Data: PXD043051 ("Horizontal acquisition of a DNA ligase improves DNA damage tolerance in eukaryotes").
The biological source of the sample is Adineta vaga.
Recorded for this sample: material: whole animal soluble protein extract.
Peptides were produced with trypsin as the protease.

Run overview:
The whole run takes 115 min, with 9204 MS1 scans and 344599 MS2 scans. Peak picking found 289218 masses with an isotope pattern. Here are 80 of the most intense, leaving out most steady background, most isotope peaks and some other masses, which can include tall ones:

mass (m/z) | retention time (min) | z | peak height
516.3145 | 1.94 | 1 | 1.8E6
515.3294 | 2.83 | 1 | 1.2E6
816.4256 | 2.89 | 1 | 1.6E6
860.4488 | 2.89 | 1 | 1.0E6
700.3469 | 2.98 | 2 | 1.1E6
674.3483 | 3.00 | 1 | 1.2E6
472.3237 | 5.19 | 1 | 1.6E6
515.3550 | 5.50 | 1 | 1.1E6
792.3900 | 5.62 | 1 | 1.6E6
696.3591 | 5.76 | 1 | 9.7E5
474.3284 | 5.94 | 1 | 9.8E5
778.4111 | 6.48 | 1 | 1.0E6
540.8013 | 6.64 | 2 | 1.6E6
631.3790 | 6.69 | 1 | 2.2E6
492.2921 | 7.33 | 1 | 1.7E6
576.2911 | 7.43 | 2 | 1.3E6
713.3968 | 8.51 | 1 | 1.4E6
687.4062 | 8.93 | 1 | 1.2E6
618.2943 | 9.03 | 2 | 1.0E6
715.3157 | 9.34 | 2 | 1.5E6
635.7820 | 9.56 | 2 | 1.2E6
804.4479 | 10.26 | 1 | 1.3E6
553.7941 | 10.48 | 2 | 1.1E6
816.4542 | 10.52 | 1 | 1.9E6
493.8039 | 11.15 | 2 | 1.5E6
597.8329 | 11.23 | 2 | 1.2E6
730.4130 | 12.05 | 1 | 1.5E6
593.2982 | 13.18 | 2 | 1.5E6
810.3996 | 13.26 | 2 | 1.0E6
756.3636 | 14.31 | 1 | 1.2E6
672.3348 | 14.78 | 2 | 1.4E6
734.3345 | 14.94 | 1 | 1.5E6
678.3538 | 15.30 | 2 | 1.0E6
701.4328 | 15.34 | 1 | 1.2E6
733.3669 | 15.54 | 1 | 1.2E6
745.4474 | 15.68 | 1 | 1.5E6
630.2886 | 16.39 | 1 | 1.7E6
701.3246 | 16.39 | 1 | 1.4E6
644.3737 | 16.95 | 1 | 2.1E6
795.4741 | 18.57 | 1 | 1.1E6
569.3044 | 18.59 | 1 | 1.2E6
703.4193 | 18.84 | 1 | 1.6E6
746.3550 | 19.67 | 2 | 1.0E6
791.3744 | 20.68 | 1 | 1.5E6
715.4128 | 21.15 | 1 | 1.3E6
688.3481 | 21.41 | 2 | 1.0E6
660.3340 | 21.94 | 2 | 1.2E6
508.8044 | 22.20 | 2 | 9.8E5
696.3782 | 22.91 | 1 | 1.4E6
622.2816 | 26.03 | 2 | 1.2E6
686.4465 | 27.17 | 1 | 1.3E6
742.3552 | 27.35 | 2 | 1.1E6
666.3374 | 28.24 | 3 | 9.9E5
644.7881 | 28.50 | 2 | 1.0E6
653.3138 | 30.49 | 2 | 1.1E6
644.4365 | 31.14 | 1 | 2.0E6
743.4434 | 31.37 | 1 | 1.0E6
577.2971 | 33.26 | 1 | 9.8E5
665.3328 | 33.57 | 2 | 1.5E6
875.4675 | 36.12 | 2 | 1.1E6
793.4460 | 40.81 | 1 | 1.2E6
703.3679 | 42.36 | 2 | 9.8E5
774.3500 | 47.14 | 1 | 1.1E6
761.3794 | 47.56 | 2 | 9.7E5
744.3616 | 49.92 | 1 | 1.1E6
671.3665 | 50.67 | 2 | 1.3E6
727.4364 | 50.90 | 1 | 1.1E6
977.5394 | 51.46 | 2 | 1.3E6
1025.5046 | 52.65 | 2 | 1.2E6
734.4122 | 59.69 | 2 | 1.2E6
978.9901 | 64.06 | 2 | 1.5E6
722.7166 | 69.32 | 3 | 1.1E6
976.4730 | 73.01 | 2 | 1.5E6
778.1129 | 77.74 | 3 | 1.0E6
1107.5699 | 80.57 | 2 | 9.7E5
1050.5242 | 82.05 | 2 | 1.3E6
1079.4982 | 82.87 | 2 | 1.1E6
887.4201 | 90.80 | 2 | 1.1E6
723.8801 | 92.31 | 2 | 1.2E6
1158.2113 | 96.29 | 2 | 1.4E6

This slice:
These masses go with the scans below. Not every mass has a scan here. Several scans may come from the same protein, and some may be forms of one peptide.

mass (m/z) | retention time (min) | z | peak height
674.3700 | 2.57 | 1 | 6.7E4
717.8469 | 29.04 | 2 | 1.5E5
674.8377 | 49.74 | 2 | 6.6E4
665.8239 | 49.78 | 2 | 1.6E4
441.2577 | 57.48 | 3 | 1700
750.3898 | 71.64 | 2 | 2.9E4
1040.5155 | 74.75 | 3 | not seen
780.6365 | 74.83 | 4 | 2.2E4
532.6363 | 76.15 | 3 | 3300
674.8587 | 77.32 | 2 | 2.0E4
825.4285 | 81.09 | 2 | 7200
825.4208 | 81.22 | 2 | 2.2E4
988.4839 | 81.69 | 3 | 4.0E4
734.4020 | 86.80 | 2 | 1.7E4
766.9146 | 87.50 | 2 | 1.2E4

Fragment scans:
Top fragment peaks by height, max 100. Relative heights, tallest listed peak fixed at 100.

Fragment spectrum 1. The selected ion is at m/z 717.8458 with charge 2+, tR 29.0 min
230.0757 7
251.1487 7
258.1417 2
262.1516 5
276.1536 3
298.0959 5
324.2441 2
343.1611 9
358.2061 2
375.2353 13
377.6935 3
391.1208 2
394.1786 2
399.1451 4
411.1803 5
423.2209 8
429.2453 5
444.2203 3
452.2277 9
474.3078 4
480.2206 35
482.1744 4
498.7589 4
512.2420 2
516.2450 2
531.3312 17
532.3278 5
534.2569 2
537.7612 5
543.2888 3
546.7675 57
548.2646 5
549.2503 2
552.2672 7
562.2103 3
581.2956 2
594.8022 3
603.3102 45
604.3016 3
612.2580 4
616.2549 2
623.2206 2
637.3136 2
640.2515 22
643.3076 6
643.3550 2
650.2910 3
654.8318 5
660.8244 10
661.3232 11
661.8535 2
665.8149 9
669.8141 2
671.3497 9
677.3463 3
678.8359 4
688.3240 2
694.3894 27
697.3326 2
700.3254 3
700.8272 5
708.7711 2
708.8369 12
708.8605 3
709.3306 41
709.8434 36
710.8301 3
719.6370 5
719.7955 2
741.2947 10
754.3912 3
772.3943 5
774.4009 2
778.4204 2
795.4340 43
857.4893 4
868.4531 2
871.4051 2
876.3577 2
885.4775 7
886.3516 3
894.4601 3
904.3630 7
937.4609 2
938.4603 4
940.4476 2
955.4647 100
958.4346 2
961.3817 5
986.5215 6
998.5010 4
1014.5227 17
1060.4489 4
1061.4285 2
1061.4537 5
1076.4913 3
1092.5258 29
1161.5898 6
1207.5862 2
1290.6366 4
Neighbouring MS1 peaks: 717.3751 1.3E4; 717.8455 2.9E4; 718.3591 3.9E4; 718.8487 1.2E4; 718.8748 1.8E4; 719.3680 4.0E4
Identified fragments: y2 262.1516, y3 375.2353, y4 474.3078, y5 531.3312, y6 694.3894, y7 795.4340, y8 955.4647, y9 1092.5258, y9 2+ 546.7675, y10 2+ 603.3102, y11 2+ 660.8244, b2 230.0757, b3 343.1611, b4 480.2206, b5 640.2515, b6 741.2947, b7 904.3630, b8 961.3817, b9 1060.4489, y3-NH3 358.2061, y7-NH3 778.4204, y8-H2O 937.4609, y9-H2O 2+ 537.7612, y10-NH3 2+ 594.8022, b5-NH3 623.2206, b7-H2O 886.3516, a4 452.2277, a5 612.2580, parent-H2O 2+ 708.8369, parent-NH3 2+ 709.3306, LH internal 251.1487, HC(cam) internal 298.0959, HC(cam)T internal 399.1451, LHC(cam) internal 411.1803, C(cam)TYG internal 482.1744, HC(cam)TY internal 562.2103, y11 2+ iso1 661.3232
Best match: NDLHC(cam)TYGVISR
ID confidence: near certain, 99%

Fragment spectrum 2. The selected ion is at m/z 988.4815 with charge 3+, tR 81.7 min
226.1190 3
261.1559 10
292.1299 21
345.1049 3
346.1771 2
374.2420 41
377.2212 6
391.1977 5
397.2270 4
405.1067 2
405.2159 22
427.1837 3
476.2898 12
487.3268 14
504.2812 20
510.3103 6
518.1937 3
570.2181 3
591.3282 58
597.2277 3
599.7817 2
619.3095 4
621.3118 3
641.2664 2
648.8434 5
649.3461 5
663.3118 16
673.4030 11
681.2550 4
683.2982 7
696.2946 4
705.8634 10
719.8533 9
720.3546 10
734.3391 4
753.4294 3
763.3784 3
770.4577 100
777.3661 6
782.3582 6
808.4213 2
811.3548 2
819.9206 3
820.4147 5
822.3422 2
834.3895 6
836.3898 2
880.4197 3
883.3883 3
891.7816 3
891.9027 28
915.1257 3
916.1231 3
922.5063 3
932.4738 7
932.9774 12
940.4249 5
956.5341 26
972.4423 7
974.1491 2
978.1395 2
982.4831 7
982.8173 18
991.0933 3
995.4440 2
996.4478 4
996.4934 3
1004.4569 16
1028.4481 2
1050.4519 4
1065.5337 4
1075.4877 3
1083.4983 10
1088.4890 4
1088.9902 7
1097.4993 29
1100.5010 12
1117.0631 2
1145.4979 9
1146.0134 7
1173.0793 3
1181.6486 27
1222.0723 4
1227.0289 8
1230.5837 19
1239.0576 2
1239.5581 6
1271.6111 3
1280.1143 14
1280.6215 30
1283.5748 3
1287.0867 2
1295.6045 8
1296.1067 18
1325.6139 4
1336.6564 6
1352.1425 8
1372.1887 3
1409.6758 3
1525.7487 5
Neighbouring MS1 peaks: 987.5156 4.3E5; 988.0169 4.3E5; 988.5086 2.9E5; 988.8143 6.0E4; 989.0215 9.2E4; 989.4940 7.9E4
Identified fragments: y2 261.1559, y3 374.2420, y4 487.3268, y5 673.4030, y6 770.4577, y7 956.5341, y12 2+ 763.3784, y13 2+ 819.9206, y15 2+ 932.4738, y19 2+ 1173.0793, y20 2+ 1230.5837, y21 2+ 1280.1143, y22 2+ 1336.6564, y23 2+ 1372.1887, b3 292.1299, b4 405.2159, b5 504.2812, b6 619.3095, b7 734.3391, b9 972.4423, b10 1100.5010, b12 1325.6139, b12 2+ 663.3118, b13 2+ 719.8533, b14 2+ 777.3661, b15 2+ 834.3895, b16 2+ 891.9027, b17 2+ 940.4249, b18 2+ 1004.4569, b19 2+ 1097.4993, b21 2+ 1239.0576, b22 2+ 1295.6045, b23 2+ 1352.1425, y6-NH3 753.4294, y6-NH3 2+ 377.2212, y20-NH3 2+ 1222.0723, y21-NH3 2+ 1271.6111, b16-NH3 2+ 883.3883, b19-H2O 2+ 1088.4890, b19-NH3 2+ 1088.9902, b22-NH3 2+ 1287.0867, a5 476.2898, parent-H2O 3+ 982.4831, parent-NH3 3+ 982.8173, QP internal 226.1190, DND internal 345.1049, PWII internal 510.3103, PQIDND internal 683.2982, b13 2+ iso1 720.3546, y13 2+ iso1 820.4147, y15 2+ iso1 932.9774, b21 2+ iso1 1239.5581, y21 2+ iso1 1280.6215, b22 2+ iso1 1296.1067
Best match: GYALVDDTHQPQIDNDPKWPWIINK
ID confidence: very likely, 90%

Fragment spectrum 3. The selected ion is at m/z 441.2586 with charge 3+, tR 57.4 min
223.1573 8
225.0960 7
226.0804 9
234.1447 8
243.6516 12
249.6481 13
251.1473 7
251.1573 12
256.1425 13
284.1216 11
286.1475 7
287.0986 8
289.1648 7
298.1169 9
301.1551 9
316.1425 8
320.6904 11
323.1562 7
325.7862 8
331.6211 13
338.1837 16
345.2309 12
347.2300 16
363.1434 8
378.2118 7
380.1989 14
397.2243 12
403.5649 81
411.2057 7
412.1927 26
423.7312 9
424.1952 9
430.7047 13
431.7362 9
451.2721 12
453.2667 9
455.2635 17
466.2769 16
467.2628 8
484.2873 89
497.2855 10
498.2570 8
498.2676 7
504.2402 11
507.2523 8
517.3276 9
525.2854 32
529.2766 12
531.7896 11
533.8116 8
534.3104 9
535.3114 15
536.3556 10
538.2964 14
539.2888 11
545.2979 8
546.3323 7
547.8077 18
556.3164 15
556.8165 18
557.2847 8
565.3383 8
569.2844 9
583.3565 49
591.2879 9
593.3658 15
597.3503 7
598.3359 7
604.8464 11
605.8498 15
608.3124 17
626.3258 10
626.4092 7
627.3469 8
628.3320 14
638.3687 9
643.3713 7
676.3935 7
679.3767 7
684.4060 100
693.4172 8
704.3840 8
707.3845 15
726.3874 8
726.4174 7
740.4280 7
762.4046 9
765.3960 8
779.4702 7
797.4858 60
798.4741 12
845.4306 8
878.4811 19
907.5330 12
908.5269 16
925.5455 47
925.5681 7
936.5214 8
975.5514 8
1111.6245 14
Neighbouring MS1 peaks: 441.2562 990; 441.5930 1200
Identified fragments: y2 234.1447, y3 347.2300, y4 484.2873, y5 583.3565, y6 684.4060, y7 797.4858, y8 925.5455, y9 1111.6245, y9 2+ 556.3164, y10 2+ 604.8464, y10 3+ 403.5649, b3 397.2243, b4 525.2854, b5 638.3687, b8 975.5514, y4-H2O 466.2769, y4-NH3 467.2628, y5-H2O 565.3383, y7-H2O 779.4702, y8-H2O 907.5330, y8-NH3 908.5269, y9-NH3 2+ 547.8077, a4 497.2855, TVH internal 338.1837, WQIT internal 529.2766, PWQIT internal 626.3258, y9 2+ iso1 556.8165
Best match: LPWQITVHLSK
ID confidence: near certain, 99%

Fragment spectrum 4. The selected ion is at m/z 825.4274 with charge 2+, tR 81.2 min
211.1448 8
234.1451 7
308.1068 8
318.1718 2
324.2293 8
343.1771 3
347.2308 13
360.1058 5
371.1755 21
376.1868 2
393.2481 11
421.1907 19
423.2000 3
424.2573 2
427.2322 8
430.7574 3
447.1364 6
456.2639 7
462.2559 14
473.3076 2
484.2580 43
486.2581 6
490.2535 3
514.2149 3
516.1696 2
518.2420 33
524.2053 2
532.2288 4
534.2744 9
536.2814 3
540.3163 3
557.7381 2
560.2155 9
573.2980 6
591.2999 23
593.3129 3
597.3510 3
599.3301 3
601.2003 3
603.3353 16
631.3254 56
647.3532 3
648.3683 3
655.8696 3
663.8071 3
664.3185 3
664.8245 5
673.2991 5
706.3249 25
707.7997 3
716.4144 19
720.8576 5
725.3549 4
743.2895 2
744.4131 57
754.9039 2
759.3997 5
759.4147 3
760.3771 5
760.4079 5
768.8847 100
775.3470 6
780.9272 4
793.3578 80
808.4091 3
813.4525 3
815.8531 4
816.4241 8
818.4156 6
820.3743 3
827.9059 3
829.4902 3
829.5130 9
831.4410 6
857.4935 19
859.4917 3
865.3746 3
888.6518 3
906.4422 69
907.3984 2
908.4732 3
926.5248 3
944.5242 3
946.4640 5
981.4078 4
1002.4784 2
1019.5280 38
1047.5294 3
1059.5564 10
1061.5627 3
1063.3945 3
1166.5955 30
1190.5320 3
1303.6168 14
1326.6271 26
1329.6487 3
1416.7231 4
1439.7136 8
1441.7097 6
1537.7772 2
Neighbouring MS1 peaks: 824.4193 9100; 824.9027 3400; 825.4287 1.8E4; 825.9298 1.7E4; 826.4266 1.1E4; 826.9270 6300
Identified fragments: y2 234.1451, y3 347.2308, y4 462.2559, y5 591.2999, y6 706.3249, y7 793.3578, y8 906.4422, y11 1326.6271, y12 1439.7136, y13 2+ 768.8847, b2 211.1448, b3 324.2293, b6 744.4131, b7 857.4935, b8 944.5242, b9 1059.5564, b11 1303.6168, b12 1416.7231, y7-H2O 775.3470, y13-NH3 2+ 760.3771, b8-H2O 926.5248, a6 716.4144, parent-H2O 2+ 816.4241, DED internal 360.1058, C(pam)FV internal 421.1907, SDED internal 447.1364, IC(pam)FV internal 534.2744, PIC(pam)FV internal 631.3254
Best match: LPIC(pam)FVLSDEDISK
ID confidence: toss-up, 55%
Competing matches: another sequence or form (toss-up, 45%)

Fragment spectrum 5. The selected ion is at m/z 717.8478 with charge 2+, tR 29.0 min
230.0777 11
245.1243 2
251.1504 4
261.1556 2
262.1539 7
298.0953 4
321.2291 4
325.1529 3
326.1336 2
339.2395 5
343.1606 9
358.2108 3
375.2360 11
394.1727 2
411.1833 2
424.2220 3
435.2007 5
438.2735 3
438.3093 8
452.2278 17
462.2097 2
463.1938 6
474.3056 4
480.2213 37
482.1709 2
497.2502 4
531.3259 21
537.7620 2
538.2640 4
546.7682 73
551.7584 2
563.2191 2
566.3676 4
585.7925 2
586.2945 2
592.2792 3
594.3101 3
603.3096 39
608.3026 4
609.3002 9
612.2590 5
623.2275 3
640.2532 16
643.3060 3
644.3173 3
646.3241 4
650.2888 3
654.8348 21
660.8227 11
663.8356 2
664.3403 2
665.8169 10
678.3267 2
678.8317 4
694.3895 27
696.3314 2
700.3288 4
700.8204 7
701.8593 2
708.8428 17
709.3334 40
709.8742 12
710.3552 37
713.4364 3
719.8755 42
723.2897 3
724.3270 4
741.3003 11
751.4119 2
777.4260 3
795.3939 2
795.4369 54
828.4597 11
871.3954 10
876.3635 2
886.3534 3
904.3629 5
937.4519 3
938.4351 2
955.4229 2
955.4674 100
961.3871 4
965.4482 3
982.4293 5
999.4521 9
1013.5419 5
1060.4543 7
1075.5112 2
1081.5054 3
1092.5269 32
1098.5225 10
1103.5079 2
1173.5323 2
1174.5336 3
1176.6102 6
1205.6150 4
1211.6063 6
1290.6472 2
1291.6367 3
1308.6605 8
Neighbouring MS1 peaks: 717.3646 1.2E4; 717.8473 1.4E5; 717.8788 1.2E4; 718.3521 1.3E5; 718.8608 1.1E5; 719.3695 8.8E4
The same precursor as scan 1 and at about the same time. Recurring here: scan 1's y5, y6, y7, y8, y9, y9 2+, y10 2+ and y11 2+.
Identified fragments: y2 262.1539, y3 375.2360, y4 474.3056, y5 531.3259, y6 694.3895, y7 795.4369, y8 955.4674, y9 1092.5269, y9 2+ 546.7682, y10 1205.6150, y10 2+ 603.3096, y11 2+ 660.8227, b2 230.0777, b3 343.1606, b4 480.2213, b5 640.2532, b6 741.3003, b7 904.3629, b8 961.3871, b9 1060.4543, b10 1173.5323, y2-NH3 245.1243, y3-NH3 358.2108, y7-H2O 777.4260, y8-H2O 937.4519, y8-NH3 938.4351, y9-NH3 1075.5112, y9-H2O 2+ 537.7620, y10-H2O 2+ 594.3101, b3-H2O 325.1529, b3-NH3 326.1336, b4-H2O 462.2097, b4-NH3 463.1938, b5-NH3 623.2275, b6-H2O 723.2897, b7-H2O 886.3534, a4 452.2278, a5 612.2590, a7 876.3635, parent-H2O 2+ 708.8428, parent-NH3 2+ 709.3334, LH internal 251.1504, HC(cam) internal 298.0953, LHC(cam) internal 411.1833, C(cam)TYG internal 482.1709
Best match: NDLHC(cam)TYGVISR
ID confidence: near certain, 99%

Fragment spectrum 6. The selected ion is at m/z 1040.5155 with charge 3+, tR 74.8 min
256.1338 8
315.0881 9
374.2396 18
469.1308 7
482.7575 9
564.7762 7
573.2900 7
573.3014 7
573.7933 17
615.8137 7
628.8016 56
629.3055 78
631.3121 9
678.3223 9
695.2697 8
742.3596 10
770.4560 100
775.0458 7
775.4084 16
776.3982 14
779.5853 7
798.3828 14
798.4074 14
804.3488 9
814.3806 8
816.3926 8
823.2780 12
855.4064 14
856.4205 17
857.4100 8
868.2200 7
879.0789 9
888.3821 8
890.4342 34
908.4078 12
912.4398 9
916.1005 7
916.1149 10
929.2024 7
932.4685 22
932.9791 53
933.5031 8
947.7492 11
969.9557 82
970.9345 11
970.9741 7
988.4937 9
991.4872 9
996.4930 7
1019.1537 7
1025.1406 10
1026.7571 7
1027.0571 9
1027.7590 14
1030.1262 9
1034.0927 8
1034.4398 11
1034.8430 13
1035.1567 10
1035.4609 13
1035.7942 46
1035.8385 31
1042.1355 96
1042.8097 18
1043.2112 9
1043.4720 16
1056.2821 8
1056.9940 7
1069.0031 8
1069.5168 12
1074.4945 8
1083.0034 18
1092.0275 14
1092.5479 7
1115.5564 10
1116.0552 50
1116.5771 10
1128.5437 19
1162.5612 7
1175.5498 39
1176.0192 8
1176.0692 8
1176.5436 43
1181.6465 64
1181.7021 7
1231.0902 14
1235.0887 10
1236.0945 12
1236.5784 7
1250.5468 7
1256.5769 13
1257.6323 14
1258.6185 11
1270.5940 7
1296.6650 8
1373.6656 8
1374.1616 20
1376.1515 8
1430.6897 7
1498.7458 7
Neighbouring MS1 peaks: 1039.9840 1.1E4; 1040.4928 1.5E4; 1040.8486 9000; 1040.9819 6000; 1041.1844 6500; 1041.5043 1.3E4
Relative to scan 2, the neutral mass is about 156.10 Da heavier. The peaks in common include that scan's y3 and y6. Shifted by that mass, divided by the ion's charge: scan 2's b6 to 775.4084 (b7 here), b7 to 890.4342 (b8 here), b9 to 1128.5437 (b10 here), b10 to 1256.5769 (b11 here), b14 2+ to 855.4064 (b15 2+ here).
Identified fragments: y3 374.2396, y6 770.4560, y9 1181.7021, y18 2+ 1115.5564, y25 3+ 988.4937, b7 775.4084, b8 890.4342, b9 991.4872, b10 1128.5437, b10 2+ 564.7762, b11 1256.5769, b11 2+ 628.8016, b15 2+ 855.4064, b16 2+ 912.4398, b17 2+ 969.9557, b20 2+ 1175.5498, b23 2+ 1373.6656, parent-NH3 3+ 1034.8430, b11 2+ iso1 629.3055, b23 2+ iso1 1374.1616
Best match: RGYALVDDTHQPQIDNDPKWPWIINK
ID confidence: very likely, 90%

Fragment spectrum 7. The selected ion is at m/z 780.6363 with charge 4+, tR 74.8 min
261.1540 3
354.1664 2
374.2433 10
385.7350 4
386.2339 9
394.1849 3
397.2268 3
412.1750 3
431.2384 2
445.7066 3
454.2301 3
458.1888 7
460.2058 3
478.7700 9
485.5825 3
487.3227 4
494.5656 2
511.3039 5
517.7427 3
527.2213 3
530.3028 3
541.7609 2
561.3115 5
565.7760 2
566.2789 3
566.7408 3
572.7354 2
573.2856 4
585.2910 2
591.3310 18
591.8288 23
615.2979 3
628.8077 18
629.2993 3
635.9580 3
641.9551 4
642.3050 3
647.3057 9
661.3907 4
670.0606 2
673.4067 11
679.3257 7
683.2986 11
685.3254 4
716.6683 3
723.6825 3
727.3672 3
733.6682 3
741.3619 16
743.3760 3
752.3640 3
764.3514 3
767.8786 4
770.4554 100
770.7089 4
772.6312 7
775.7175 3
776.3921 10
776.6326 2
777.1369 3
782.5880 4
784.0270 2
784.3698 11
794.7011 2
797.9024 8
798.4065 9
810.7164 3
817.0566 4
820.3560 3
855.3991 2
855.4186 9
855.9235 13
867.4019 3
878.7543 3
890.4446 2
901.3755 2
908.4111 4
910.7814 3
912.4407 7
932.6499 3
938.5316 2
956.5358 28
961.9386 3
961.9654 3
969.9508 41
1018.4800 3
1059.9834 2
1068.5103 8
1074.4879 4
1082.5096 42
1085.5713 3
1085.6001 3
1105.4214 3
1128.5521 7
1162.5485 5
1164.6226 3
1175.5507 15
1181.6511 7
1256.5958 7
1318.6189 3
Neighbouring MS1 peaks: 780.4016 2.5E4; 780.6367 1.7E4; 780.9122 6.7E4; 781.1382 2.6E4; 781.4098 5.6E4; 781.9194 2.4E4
The same neutral mass as scan 6, at another charge and at about the same time. Shared peaks include that scan's b11, b11 2+, b15 2+, b16 2+, b17 2+, b20 2+, y3 and y6.
Identified fragments: y2 261.1540, y3 374.2433, y4 487.3227, y5 673.4067, y6 770.4554, y6 2+ 385.7350, y7 956.5358, y7 2+ 478.7700, y24 4+ 727.3672, b5 561.3115, b8 890.4446, b10 1128.5521, b11 1256.5958, b11 2+ 628.8077, b13 2+ 741.3619, b14 2+ 797.9024, b15 2+ 855.4186, b16 2+ 912.4407, b17 2+ 969.9508, b18 2+ 1018.4800, b18 3+ 679.3257, b19 2+ 1082.5096, b20 2+ 1175.5507, parent-NH3 4+ 776.3921, PWI internal 397.2268, PQID internal 454.2301, IDND internal 458.1888, PQIDND internal 683.2986, b14 2+ iso1 798.4065, b15 2+ iso1 855.9235
Best match: RGYALVDDTHQPQIDNDPKWPWIINK
ID confidence: very likely, 90%

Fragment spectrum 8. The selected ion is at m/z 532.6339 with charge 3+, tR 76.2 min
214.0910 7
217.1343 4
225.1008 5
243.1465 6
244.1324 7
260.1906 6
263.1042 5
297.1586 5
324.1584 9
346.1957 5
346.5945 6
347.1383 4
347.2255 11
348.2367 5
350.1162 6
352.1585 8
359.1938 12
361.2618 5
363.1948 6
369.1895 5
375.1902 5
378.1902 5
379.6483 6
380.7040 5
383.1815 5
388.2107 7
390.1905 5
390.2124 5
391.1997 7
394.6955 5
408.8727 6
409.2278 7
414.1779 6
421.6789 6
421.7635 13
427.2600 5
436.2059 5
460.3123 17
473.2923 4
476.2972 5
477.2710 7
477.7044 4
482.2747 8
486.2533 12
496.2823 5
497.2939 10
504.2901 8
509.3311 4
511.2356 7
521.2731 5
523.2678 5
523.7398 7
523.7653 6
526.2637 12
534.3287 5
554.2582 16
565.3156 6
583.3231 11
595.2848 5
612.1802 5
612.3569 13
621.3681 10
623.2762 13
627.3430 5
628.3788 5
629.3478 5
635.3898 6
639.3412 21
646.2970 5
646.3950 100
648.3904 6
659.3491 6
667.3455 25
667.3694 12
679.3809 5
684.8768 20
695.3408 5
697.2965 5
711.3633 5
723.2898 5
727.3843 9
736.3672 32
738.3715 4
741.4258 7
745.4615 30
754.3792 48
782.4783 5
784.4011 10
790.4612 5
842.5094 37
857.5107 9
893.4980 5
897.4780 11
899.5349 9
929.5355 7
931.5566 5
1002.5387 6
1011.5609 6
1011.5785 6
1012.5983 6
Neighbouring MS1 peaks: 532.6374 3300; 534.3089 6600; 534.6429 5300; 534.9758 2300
Identified fragments: y3 347.2255, y4 460.3123, y5 646.3950, y6 745.4615, y7 842.5094, y7 2+ 421.7635, y8 929.5355, b3 391.1997, b4 554.2582, b5 667.3455, b6 754.3792, y5-H2O 628.3788, b6-H2O 736.3672, a4 526.2637, PVWLS internal 583.3231
Best match: KFDYISPVWLSIK
ID confidence: near certain, 99%

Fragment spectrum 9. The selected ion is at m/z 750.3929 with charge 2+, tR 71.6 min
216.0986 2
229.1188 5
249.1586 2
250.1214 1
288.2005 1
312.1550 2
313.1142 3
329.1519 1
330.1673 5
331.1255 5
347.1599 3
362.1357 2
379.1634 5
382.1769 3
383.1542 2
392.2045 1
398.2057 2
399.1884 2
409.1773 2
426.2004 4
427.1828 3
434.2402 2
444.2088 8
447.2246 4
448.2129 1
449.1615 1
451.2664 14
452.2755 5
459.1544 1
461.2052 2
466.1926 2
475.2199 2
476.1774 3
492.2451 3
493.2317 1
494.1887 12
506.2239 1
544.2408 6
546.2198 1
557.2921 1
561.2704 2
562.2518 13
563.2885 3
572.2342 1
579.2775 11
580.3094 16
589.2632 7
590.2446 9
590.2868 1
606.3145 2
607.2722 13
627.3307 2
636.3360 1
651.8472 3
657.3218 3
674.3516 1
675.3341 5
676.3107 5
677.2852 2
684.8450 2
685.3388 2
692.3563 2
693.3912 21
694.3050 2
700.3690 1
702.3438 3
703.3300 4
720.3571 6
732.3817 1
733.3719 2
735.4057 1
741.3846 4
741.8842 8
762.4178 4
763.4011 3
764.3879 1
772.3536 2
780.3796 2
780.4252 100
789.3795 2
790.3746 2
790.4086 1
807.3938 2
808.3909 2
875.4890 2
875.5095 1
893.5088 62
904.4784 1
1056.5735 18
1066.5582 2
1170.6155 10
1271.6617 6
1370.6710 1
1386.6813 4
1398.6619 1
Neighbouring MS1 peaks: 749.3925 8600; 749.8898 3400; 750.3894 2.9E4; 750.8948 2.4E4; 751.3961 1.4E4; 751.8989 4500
Identified fragments: y2 288.2005, y3 451.2664, y4 580.3094, y5 693.3912, y7 893.5088, y8 1056.5735, y9 1170.6155, y10 1271.6617, y10 2+ 636.3360, y11 1386.6813, b2 229.1188, b3 330.1673, b4 444.2088, b5 607.2722, b7 807.3938, y3-NH3 434.2402, y4-NH3 563.2885, y10-H2O 2+ 627.3307, y11-H2O 2+ 684.8450, y11-NH3 2+ 685.3388, b3-H2O 312.1550, b4-H2O 426.2004, b4-NH3 427.1828, b5-H2O 589.2632, b5-NH3 590.2446, b7-H2O 789.3795, a5 579.2775, parent-H2O 2+ 741.3846, parent-NH3 2+ 741.8842, TN internal 216.0986, DTN-H2O internal 313.1142, DTN internal 331.1255, TNY internal 379.1634, DTNY internal 494.1887
Best match: IDTNYVTLEYLR
ID confidence: near certain, 99%

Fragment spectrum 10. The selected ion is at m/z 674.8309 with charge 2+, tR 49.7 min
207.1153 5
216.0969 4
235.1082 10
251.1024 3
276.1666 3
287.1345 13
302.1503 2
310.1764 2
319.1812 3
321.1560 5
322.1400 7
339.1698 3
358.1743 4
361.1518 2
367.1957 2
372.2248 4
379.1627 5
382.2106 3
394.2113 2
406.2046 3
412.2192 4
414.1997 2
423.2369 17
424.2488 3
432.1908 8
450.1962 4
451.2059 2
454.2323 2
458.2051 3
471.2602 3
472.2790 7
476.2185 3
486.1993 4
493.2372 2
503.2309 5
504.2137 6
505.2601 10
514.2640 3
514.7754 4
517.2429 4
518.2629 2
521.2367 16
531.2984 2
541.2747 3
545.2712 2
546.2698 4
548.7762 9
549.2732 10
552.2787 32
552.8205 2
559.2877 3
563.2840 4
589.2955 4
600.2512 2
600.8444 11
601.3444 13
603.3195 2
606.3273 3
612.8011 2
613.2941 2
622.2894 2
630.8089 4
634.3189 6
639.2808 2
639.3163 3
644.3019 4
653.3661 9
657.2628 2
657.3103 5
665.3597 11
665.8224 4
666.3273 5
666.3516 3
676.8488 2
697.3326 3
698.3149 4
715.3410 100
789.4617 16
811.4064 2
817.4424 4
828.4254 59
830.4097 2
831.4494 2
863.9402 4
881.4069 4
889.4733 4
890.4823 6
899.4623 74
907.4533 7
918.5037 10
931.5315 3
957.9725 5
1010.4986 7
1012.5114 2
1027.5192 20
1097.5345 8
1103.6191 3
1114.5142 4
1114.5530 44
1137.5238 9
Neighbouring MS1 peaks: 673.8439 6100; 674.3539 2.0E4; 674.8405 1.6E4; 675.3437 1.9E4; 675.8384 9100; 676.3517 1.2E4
Identified fragments: y2 276.1666, y3 423.2369, y4 552.2787, y5 715.3410, y5 2+ 358.1743, y6 828.4254, y7 899.4623, y8 1027.5192, y8 2+ 514.2640, y9 1114.5530, y10 2+ 639.3163, b2 235.1082, b3 322.1400, b4 450.1962, b5 521.2367, b6 634.3189, y3-NH3 406.2046, y5-H2O 697.3326, y5-NH3 698.3149, y6-NH3 811.4064, y8-NH3 1010.4986, y8-H2O 2+ 505.2601, y9-NH3 1097.5345, y9-H2O 2+ 548.7762, b4-H2O 432.1908, b5-NH3 504.2137, a2 207.1153, a5 493.2372, a6 606.3273, parent-H2O 2+ 665.8224, SQ internal 216.0969, YS internal 251.1024, SQA internal 287.1345, YSQ-H2O internal 361.1518, YSQ internal 379.1627, y9-H2O 2+ iso1 549.2732, parent-H2O 2+ iso1 666.3273
Best match: AYSQALYEFTR
ID confidence: near certain, 99%

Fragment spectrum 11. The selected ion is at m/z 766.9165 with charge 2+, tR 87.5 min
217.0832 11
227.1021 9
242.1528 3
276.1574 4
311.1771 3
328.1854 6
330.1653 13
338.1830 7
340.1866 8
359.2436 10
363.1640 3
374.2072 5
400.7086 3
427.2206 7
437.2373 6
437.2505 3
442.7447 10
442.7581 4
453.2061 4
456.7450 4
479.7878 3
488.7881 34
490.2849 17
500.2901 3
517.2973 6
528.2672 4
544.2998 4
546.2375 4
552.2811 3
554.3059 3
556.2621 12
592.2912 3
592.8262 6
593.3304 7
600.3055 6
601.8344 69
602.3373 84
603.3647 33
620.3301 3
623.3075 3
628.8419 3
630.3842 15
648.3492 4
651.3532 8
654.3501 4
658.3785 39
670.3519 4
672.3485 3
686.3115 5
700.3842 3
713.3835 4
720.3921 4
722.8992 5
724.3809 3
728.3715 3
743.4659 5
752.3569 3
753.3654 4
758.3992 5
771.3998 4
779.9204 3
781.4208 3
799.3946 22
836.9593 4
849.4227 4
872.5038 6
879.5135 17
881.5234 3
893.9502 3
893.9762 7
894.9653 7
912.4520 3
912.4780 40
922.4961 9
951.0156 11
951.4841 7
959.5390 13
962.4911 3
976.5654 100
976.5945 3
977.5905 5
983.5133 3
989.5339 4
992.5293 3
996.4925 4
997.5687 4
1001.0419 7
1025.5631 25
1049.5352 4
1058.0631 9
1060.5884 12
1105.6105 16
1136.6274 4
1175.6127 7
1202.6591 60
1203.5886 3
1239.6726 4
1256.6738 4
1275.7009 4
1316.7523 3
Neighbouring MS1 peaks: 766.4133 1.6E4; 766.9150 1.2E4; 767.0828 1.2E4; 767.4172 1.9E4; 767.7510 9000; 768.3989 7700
Identified fragments: y3 359.2436, y4 490.2849, y5 603.3647, y7 879.5135, y8 976.5654, y8 2+ 488.7881, y9 1105.6105, y10 1202.6591, y10 2+ 601.8344, y11 2+ 658.3785, y12 2+ 722.8992, b2 217.0832, b3 330.1653, b4 427.2206, b5 556.2621, y8-NH3 959.5390, y9-H2O 2+ 544.2998, y10-H2O 2+ 592.8262, a5 528.2672, PE internal 227.1021, ELP internal 340.1866, PLY internal 374.2072, LPEP internal 437.2373, PEPLY internal 600.3055, PEPLYL internal 713.3835, y10-H2O 2+ iso1 593.3304, y10 2+ iso1 602.3373
Best match: SELPEPLYLMLAR as its M+1 isotope
ID confidence: near certain, 99%

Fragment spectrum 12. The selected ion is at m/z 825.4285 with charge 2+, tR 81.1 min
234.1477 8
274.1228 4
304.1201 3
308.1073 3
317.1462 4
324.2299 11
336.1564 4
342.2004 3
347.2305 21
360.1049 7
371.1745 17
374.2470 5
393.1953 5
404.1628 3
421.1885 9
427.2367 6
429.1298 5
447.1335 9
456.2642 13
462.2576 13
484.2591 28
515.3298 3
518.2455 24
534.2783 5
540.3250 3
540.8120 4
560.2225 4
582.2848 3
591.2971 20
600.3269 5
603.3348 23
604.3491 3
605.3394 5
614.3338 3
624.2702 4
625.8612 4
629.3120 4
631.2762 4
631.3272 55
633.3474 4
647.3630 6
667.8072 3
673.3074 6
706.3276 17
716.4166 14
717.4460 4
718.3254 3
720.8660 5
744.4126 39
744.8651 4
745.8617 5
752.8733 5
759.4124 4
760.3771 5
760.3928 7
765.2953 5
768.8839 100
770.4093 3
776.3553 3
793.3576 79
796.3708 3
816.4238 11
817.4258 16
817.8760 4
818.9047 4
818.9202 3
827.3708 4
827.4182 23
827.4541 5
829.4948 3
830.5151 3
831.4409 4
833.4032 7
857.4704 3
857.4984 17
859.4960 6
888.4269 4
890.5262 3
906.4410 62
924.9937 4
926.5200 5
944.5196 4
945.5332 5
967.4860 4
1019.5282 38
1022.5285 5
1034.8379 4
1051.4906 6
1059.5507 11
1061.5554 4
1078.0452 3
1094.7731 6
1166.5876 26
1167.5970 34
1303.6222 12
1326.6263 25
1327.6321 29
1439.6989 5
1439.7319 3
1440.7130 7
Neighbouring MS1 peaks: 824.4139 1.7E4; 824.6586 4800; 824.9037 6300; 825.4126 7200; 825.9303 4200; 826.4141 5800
Identified fragments: y2 234.1477, y3 347.2305, y4 462.2576, y5 591.2971, y6 706.3276, y7 793.3576, y8 906.4410, y11 1326.6263, y12 1439.6989, y13 2+ 768.8839, b3 324.2299, b6 744.4126, b7 857.4984, b8 944.5196, b9 1059.5507, b11 1303.6222, y8-H2O 888.4269, y13-NH3 2+ 760.3771, b8-H2O 926.5200, a6 716.4166, parent-H2O 2+ 816.4238, DED internal 360.1049, C(pam)FV internal 421.1885, SDED internal 447.1335, IC(pam)FV internal 534.2783, PIC(pam)FV internal 631.3272, y11 iso1 1327.6321, y12 iso1 1440.7130
Best match: LPIC(pam)FVLSDEDISK
ID confidence: long shot, 30%
Competing matches: another sequence or form (likely, 70%)

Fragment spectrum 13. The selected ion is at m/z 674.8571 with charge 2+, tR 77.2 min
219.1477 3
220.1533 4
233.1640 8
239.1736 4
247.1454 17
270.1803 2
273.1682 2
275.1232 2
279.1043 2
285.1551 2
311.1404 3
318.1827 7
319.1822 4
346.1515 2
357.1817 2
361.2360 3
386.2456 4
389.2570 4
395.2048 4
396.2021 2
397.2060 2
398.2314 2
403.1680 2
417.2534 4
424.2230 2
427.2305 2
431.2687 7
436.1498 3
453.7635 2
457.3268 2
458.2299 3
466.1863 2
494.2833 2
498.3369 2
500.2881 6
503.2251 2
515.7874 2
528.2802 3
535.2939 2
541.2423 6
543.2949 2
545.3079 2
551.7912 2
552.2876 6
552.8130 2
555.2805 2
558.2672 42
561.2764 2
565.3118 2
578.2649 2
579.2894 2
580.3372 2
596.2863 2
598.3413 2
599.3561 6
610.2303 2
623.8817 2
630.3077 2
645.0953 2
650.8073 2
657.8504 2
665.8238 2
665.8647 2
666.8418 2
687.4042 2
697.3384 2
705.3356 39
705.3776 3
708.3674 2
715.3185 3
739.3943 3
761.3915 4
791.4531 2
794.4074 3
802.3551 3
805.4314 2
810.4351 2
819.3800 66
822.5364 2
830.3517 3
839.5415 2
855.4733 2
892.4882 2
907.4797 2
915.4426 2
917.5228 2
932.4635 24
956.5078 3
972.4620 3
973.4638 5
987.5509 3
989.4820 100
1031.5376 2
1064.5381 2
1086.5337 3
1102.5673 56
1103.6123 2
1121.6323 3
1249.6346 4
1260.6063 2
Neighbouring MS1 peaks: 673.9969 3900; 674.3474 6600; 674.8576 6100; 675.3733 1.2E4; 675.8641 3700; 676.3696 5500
Identified fragments: y3 395.2048, y4 558.2672, y5 705.3356, y6 819.3800, y7 932.4635, y8 989.4820, y9 1102.5673, y9 2+ 551.7912, y10 1249.6346, b2 247.1454, b4 417.2534, b7 791.4531, y4-NH3 541.2423, y6-NH3 802.3551, y7-NH3 915.4426, y7-NH3 2+ 458.2299, y8-NH3 972.4620, a2 219.1477, a4 389.2570, GLN internal 285.1551, FY internal 311.1404, FLG internal 318.1827, FLGL internal 431.2687
Best match: VFLGLNFYGYR
ID confidence: near certain, 99%

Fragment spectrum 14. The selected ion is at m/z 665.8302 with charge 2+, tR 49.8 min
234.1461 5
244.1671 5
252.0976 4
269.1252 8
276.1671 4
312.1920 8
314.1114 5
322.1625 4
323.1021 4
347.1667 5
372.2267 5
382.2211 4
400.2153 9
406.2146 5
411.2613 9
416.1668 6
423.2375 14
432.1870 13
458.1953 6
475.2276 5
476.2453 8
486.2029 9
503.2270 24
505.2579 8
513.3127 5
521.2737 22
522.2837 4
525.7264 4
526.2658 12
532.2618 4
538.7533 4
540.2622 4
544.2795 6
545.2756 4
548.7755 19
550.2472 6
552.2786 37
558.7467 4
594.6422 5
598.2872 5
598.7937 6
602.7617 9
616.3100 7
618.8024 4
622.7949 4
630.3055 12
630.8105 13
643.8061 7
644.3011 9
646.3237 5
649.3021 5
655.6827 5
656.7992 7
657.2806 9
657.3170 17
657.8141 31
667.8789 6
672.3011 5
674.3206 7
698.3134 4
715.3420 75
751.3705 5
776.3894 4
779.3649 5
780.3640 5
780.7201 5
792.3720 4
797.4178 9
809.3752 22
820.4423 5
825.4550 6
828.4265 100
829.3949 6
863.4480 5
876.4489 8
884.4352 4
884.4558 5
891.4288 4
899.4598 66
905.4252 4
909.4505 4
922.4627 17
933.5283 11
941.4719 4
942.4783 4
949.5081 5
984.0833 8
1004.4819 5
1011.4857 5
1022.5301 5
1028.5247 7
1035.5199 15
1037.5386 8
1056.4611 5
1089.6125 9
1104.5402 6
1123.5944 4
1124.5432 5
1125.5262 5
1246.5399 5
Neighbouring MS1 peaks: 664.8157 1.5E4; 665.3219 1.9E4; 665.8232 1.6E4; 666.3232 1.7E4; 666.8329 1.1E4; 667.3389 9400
Relative to scan 10, this peptide measures about 18.00 Da lighter. The peaks in common include scan 10's y2, y3, y4, y5, y6 and y7. Shifted by that mass, divided by the ion's charge: scan 10's b4 to 432.1870, b5 to 503.2270, b6 to 616.3100, y10 2+ to 630.3055.
Identified fragments: y2 276.1671, y3 423.2375, y4 552.2786, y5 715.3420, y6 828.4265, y7 899.4598, y9 2+ 548.7755, y10 2+ 630.3055, b4 432.1870, b5 503.2270, b6 616.3100, y5-NH3 698.3134, y8-H2O 2+ 505.2579, y9-NH3 2+ 540.2622, b5-NH3 486.2029, a5 475.2276, parent-NH3 2+ 657.3170, S(-h2o)QA internal 269.1252, y10 2+ iso1 630.8105
Best match: AYS(-h2o)QALYEFTR
ID confidence: very likely, 85%
Competing matches: another sequence or form (long shot, 15%)

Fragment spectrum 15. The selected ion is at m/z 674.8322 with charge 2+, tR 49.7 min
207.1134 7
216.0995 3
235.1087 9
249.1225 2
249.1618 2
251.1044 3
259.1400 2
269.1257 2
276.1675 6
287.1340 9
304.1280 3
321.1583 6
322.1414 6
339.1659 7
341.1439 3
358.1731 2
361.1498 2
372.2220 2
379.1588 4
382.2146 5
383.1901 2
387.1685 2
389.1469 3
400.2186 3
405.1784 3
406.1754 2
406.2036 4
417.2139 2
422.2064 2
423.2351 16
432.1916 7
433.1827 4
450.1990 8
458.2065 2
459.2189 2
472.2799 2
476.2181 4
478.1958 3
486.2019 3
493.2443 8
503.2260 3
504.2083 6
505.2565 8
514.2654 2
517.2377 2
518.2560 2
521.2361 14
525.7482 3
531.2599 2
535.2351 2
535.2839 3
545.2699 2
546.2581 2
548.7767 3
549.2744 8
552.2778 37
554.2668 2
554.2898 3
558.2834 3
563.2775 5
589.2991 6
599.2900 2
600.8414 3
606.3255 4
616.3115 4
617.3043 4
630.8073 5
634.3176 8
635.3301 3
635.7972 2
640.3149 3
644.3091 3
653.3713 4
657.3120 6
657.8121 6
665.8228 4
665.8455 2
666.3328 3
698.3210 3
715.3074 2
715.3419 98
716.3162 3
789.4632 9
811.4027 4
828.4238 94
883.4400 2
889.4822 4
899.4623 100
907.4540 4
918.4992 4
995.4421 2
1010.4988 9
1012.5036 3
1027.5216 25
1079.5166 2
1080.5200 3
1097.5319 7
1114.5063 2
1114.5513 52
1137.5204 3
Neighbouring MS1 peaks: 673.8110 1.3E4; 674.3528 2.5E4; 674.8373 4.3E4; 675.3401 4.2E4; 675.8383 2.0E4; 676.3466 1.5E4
Same precursor as scan 10 and at about the same time. Recurring here: scan 10's y4, y5, y5 2+, y6, y7, y8, y8 2+ and y9.
Identified fragments: y2 276.1675, y3 423.2351, y4 552.2778, y5 715.3419, y5 2+ 358.1731, y6 828.4238, y7 899.4623, y8 1027.5216, y8 2+ 514.2654, y9 1114.5513, b2 235.1087, b3 322.1414, b4 450.1990, b5 521.2361, b6 634.3176, y2-NH3 259.1400, y3-NH3 406.2036, y5-NH3 698.3210, y6-NH3 811.4027, y8-NH3 1010.4988, y8-H2O 2+ 505.2565, y9-NH3 1097.5319, y9-H2O 2+ 548.7767, y9-NH3 2+ 549.2744, y10-NH3 2+ 630.8073, b3-H2O 304.1280, b4-H2O 432.1916, b5-H2O 503.2260, b5-NH3 504.2083, b6-H2O 616.3115, a2 207.1134, a4 422.2064, a5 493.2443, a6 606.3255, parent-H2O 2+ 665.8228, SQ internal 216.0995, FT internal 249.1225, YS internal 251.1044, SQA-H2O internal 269.1257, SQA internal 287.1340, YSQ-H2O internal 361.1498, YSQ internal 379.1588, SQAL internal 400.2186
Best match: AYSQALYEFTR
ID confidence: near certain, 99%

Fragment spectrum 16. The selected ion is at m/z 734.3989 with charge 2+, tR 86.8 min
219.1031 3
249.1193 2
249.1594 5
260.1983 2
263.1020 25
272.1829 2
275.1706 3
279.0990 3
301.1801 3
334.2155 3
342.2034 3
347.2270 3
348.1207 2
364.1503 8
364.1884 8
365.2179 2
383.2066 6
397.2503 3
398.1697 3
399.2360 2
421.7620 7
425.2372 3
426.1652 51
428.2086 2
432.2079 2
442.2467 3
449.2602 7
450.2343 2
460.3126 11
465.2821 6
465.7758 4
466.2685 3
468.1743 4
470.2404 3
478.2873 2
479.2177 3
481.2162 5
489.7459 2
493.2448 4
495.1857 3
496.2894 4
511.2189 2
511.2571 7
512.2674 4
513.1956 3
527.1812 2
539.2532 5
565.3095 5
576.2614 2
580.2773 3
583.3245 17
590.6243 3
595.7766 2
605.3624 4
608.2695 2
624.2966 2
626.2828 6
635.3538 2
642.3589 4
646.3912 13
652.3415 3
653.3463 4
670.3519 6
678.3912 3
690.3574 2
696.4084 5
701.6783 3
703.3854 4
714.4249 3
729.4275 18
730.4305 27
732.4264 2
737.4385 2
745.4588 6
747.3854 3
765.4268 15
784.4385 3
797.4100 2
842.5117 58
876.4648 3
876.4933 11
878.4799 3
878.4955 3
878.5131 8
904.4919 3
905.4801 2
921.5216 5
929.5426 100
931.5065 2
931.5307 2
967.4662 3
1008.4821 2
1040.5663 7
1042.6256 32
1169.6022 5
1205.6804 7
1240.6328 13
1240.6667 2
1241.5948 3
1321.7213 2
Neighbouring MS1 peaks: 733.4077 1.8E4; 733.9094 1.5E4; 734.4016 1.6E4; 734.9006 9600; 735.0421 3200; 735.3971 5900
Against scan 8, this peptide measures about 128.10 Da lighter. Recurring here: that scan's y3, y4, y5, y6, y7, y7 2+ and y8. Shifted by that mass: that scan's b3 to 263.1020 (b2 here), b4 to 426.1652 (b3 here), b5 to 539.2532 (b4 here), b6 to 626.2828 (b5 here).
Identified fragments: y2 260.1983, y3 347.2270, y4 460.3126, y5 646.3912, y6 745.4588, y7 842.5117, y7 2+ 421.7620, y8 929.5426, y9 1042.6256, y10 1205.6804, b2 263.1020, b3 426.1652, b4 539.2532, b5 626.2828, b8 1008.4821, y11-NH3 2+ 652.3415, b5-H2O 608.2695, a3 398.1697, a4 511.2571, DY internal 279.0990, YIS internal 364.1884, PVW internal 383.2066, VWL internal 399.2360, SPVW internal 470.2404, PVWL internal 496.2894, PVWLS internal 583.3245, PVWLSI internal 696.4084
Best match: FDYISPVWLSIK
ID confidence: near certain, 99%

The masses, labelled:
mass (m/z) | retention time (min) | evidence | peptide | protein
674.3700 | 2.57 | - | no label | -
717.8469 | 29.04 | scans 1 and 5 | NDLHC(cam)TYGVISR | a variant or close relative of P-type domain-containing protein (A0A814M186)
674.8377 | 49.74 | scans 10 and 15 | AYSQALYEFTR | a variant or close relative of P-type domain-containing protein (A0A814M186)
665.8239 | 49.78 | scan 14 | AYS(-h2o)QALYEFTR | a variant or close relative of P-type domain-containing protein (A0A814M186)
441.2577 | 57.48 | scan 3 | LPWQITVHLSK | Autophagy protein 5 (A0A816DJC0)
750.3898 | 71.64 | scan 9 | IDTNYVTLEYLR | a variant or close relative of P-type domain-containing protein (A0A814M186)
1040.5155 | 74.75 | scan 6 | RGYALVDDTHQPQIDNDPKWPWIINK | a variant or close relative of P-type domain-containing protein (A0A814M186)
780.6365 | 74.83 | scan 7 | RGYALVDDTHQPQIDNDPKWPWIINK | a variant or close relative of P-type domain-containing protein (A0A814M186)
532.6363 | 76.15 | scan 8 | KFDYISPVWLSIK | Chitinase domain-containing protein 1 (A0A814U693)
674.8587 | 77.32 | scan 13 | VFLGLNFYGYR | Chitinase domain-containing protein 1 (A0A814U693)
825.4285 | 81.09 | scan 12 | LPIC(pam)FVLSDEDISK (only a guess) | Autophagy protein 5 (A0A816DJC0), if the peptide is right
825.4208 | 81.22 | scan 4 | LPIC(pam)FVLSDEDISK (uncertain) | Autophagy protein 5 (A0A816DJC0), if the peptide is right
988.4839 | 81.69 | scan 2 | GYALVDDTHQPQIDNDPKWPWIINK | a variant or close relative of P-type domain-containing protein (A0A814M186)
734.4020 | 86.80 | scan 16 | FDYISPVWLSIK | Chitinase domain-containing protein 1 (A0A814U693)
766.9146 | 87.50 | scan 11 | SELPEPLYLMLAR as its M+1 isotope | Autophagy protein 5 (A0A816DJC0)

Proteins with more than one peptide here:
- Scans 1, 2, 5, 6, 7, 9, 10, 14 and 15: 5 peptides of P-type domain-containing protein (EDS130_LOCUS18546, A0A814M186, Adineta ricciae) or of its close relatives.
- Scans 3 and 11: 2 peptides of Autophagy protein 5 (EDS130_LOCUS15358, A0A816DJC0, Adineta ricciae). These scans cover residues 36-48 and 116-126 of its 303 residues. Scans 4 and 12 may belong here too.
- Scans 8, 13 and 16: 3 peptides of Chitinase domain-containing protein 1 (EDS130_LOCUS23659, A0A814U693, Adineta ricciae). These scans cover residues 120-132 and 313-323 of its 431 residues.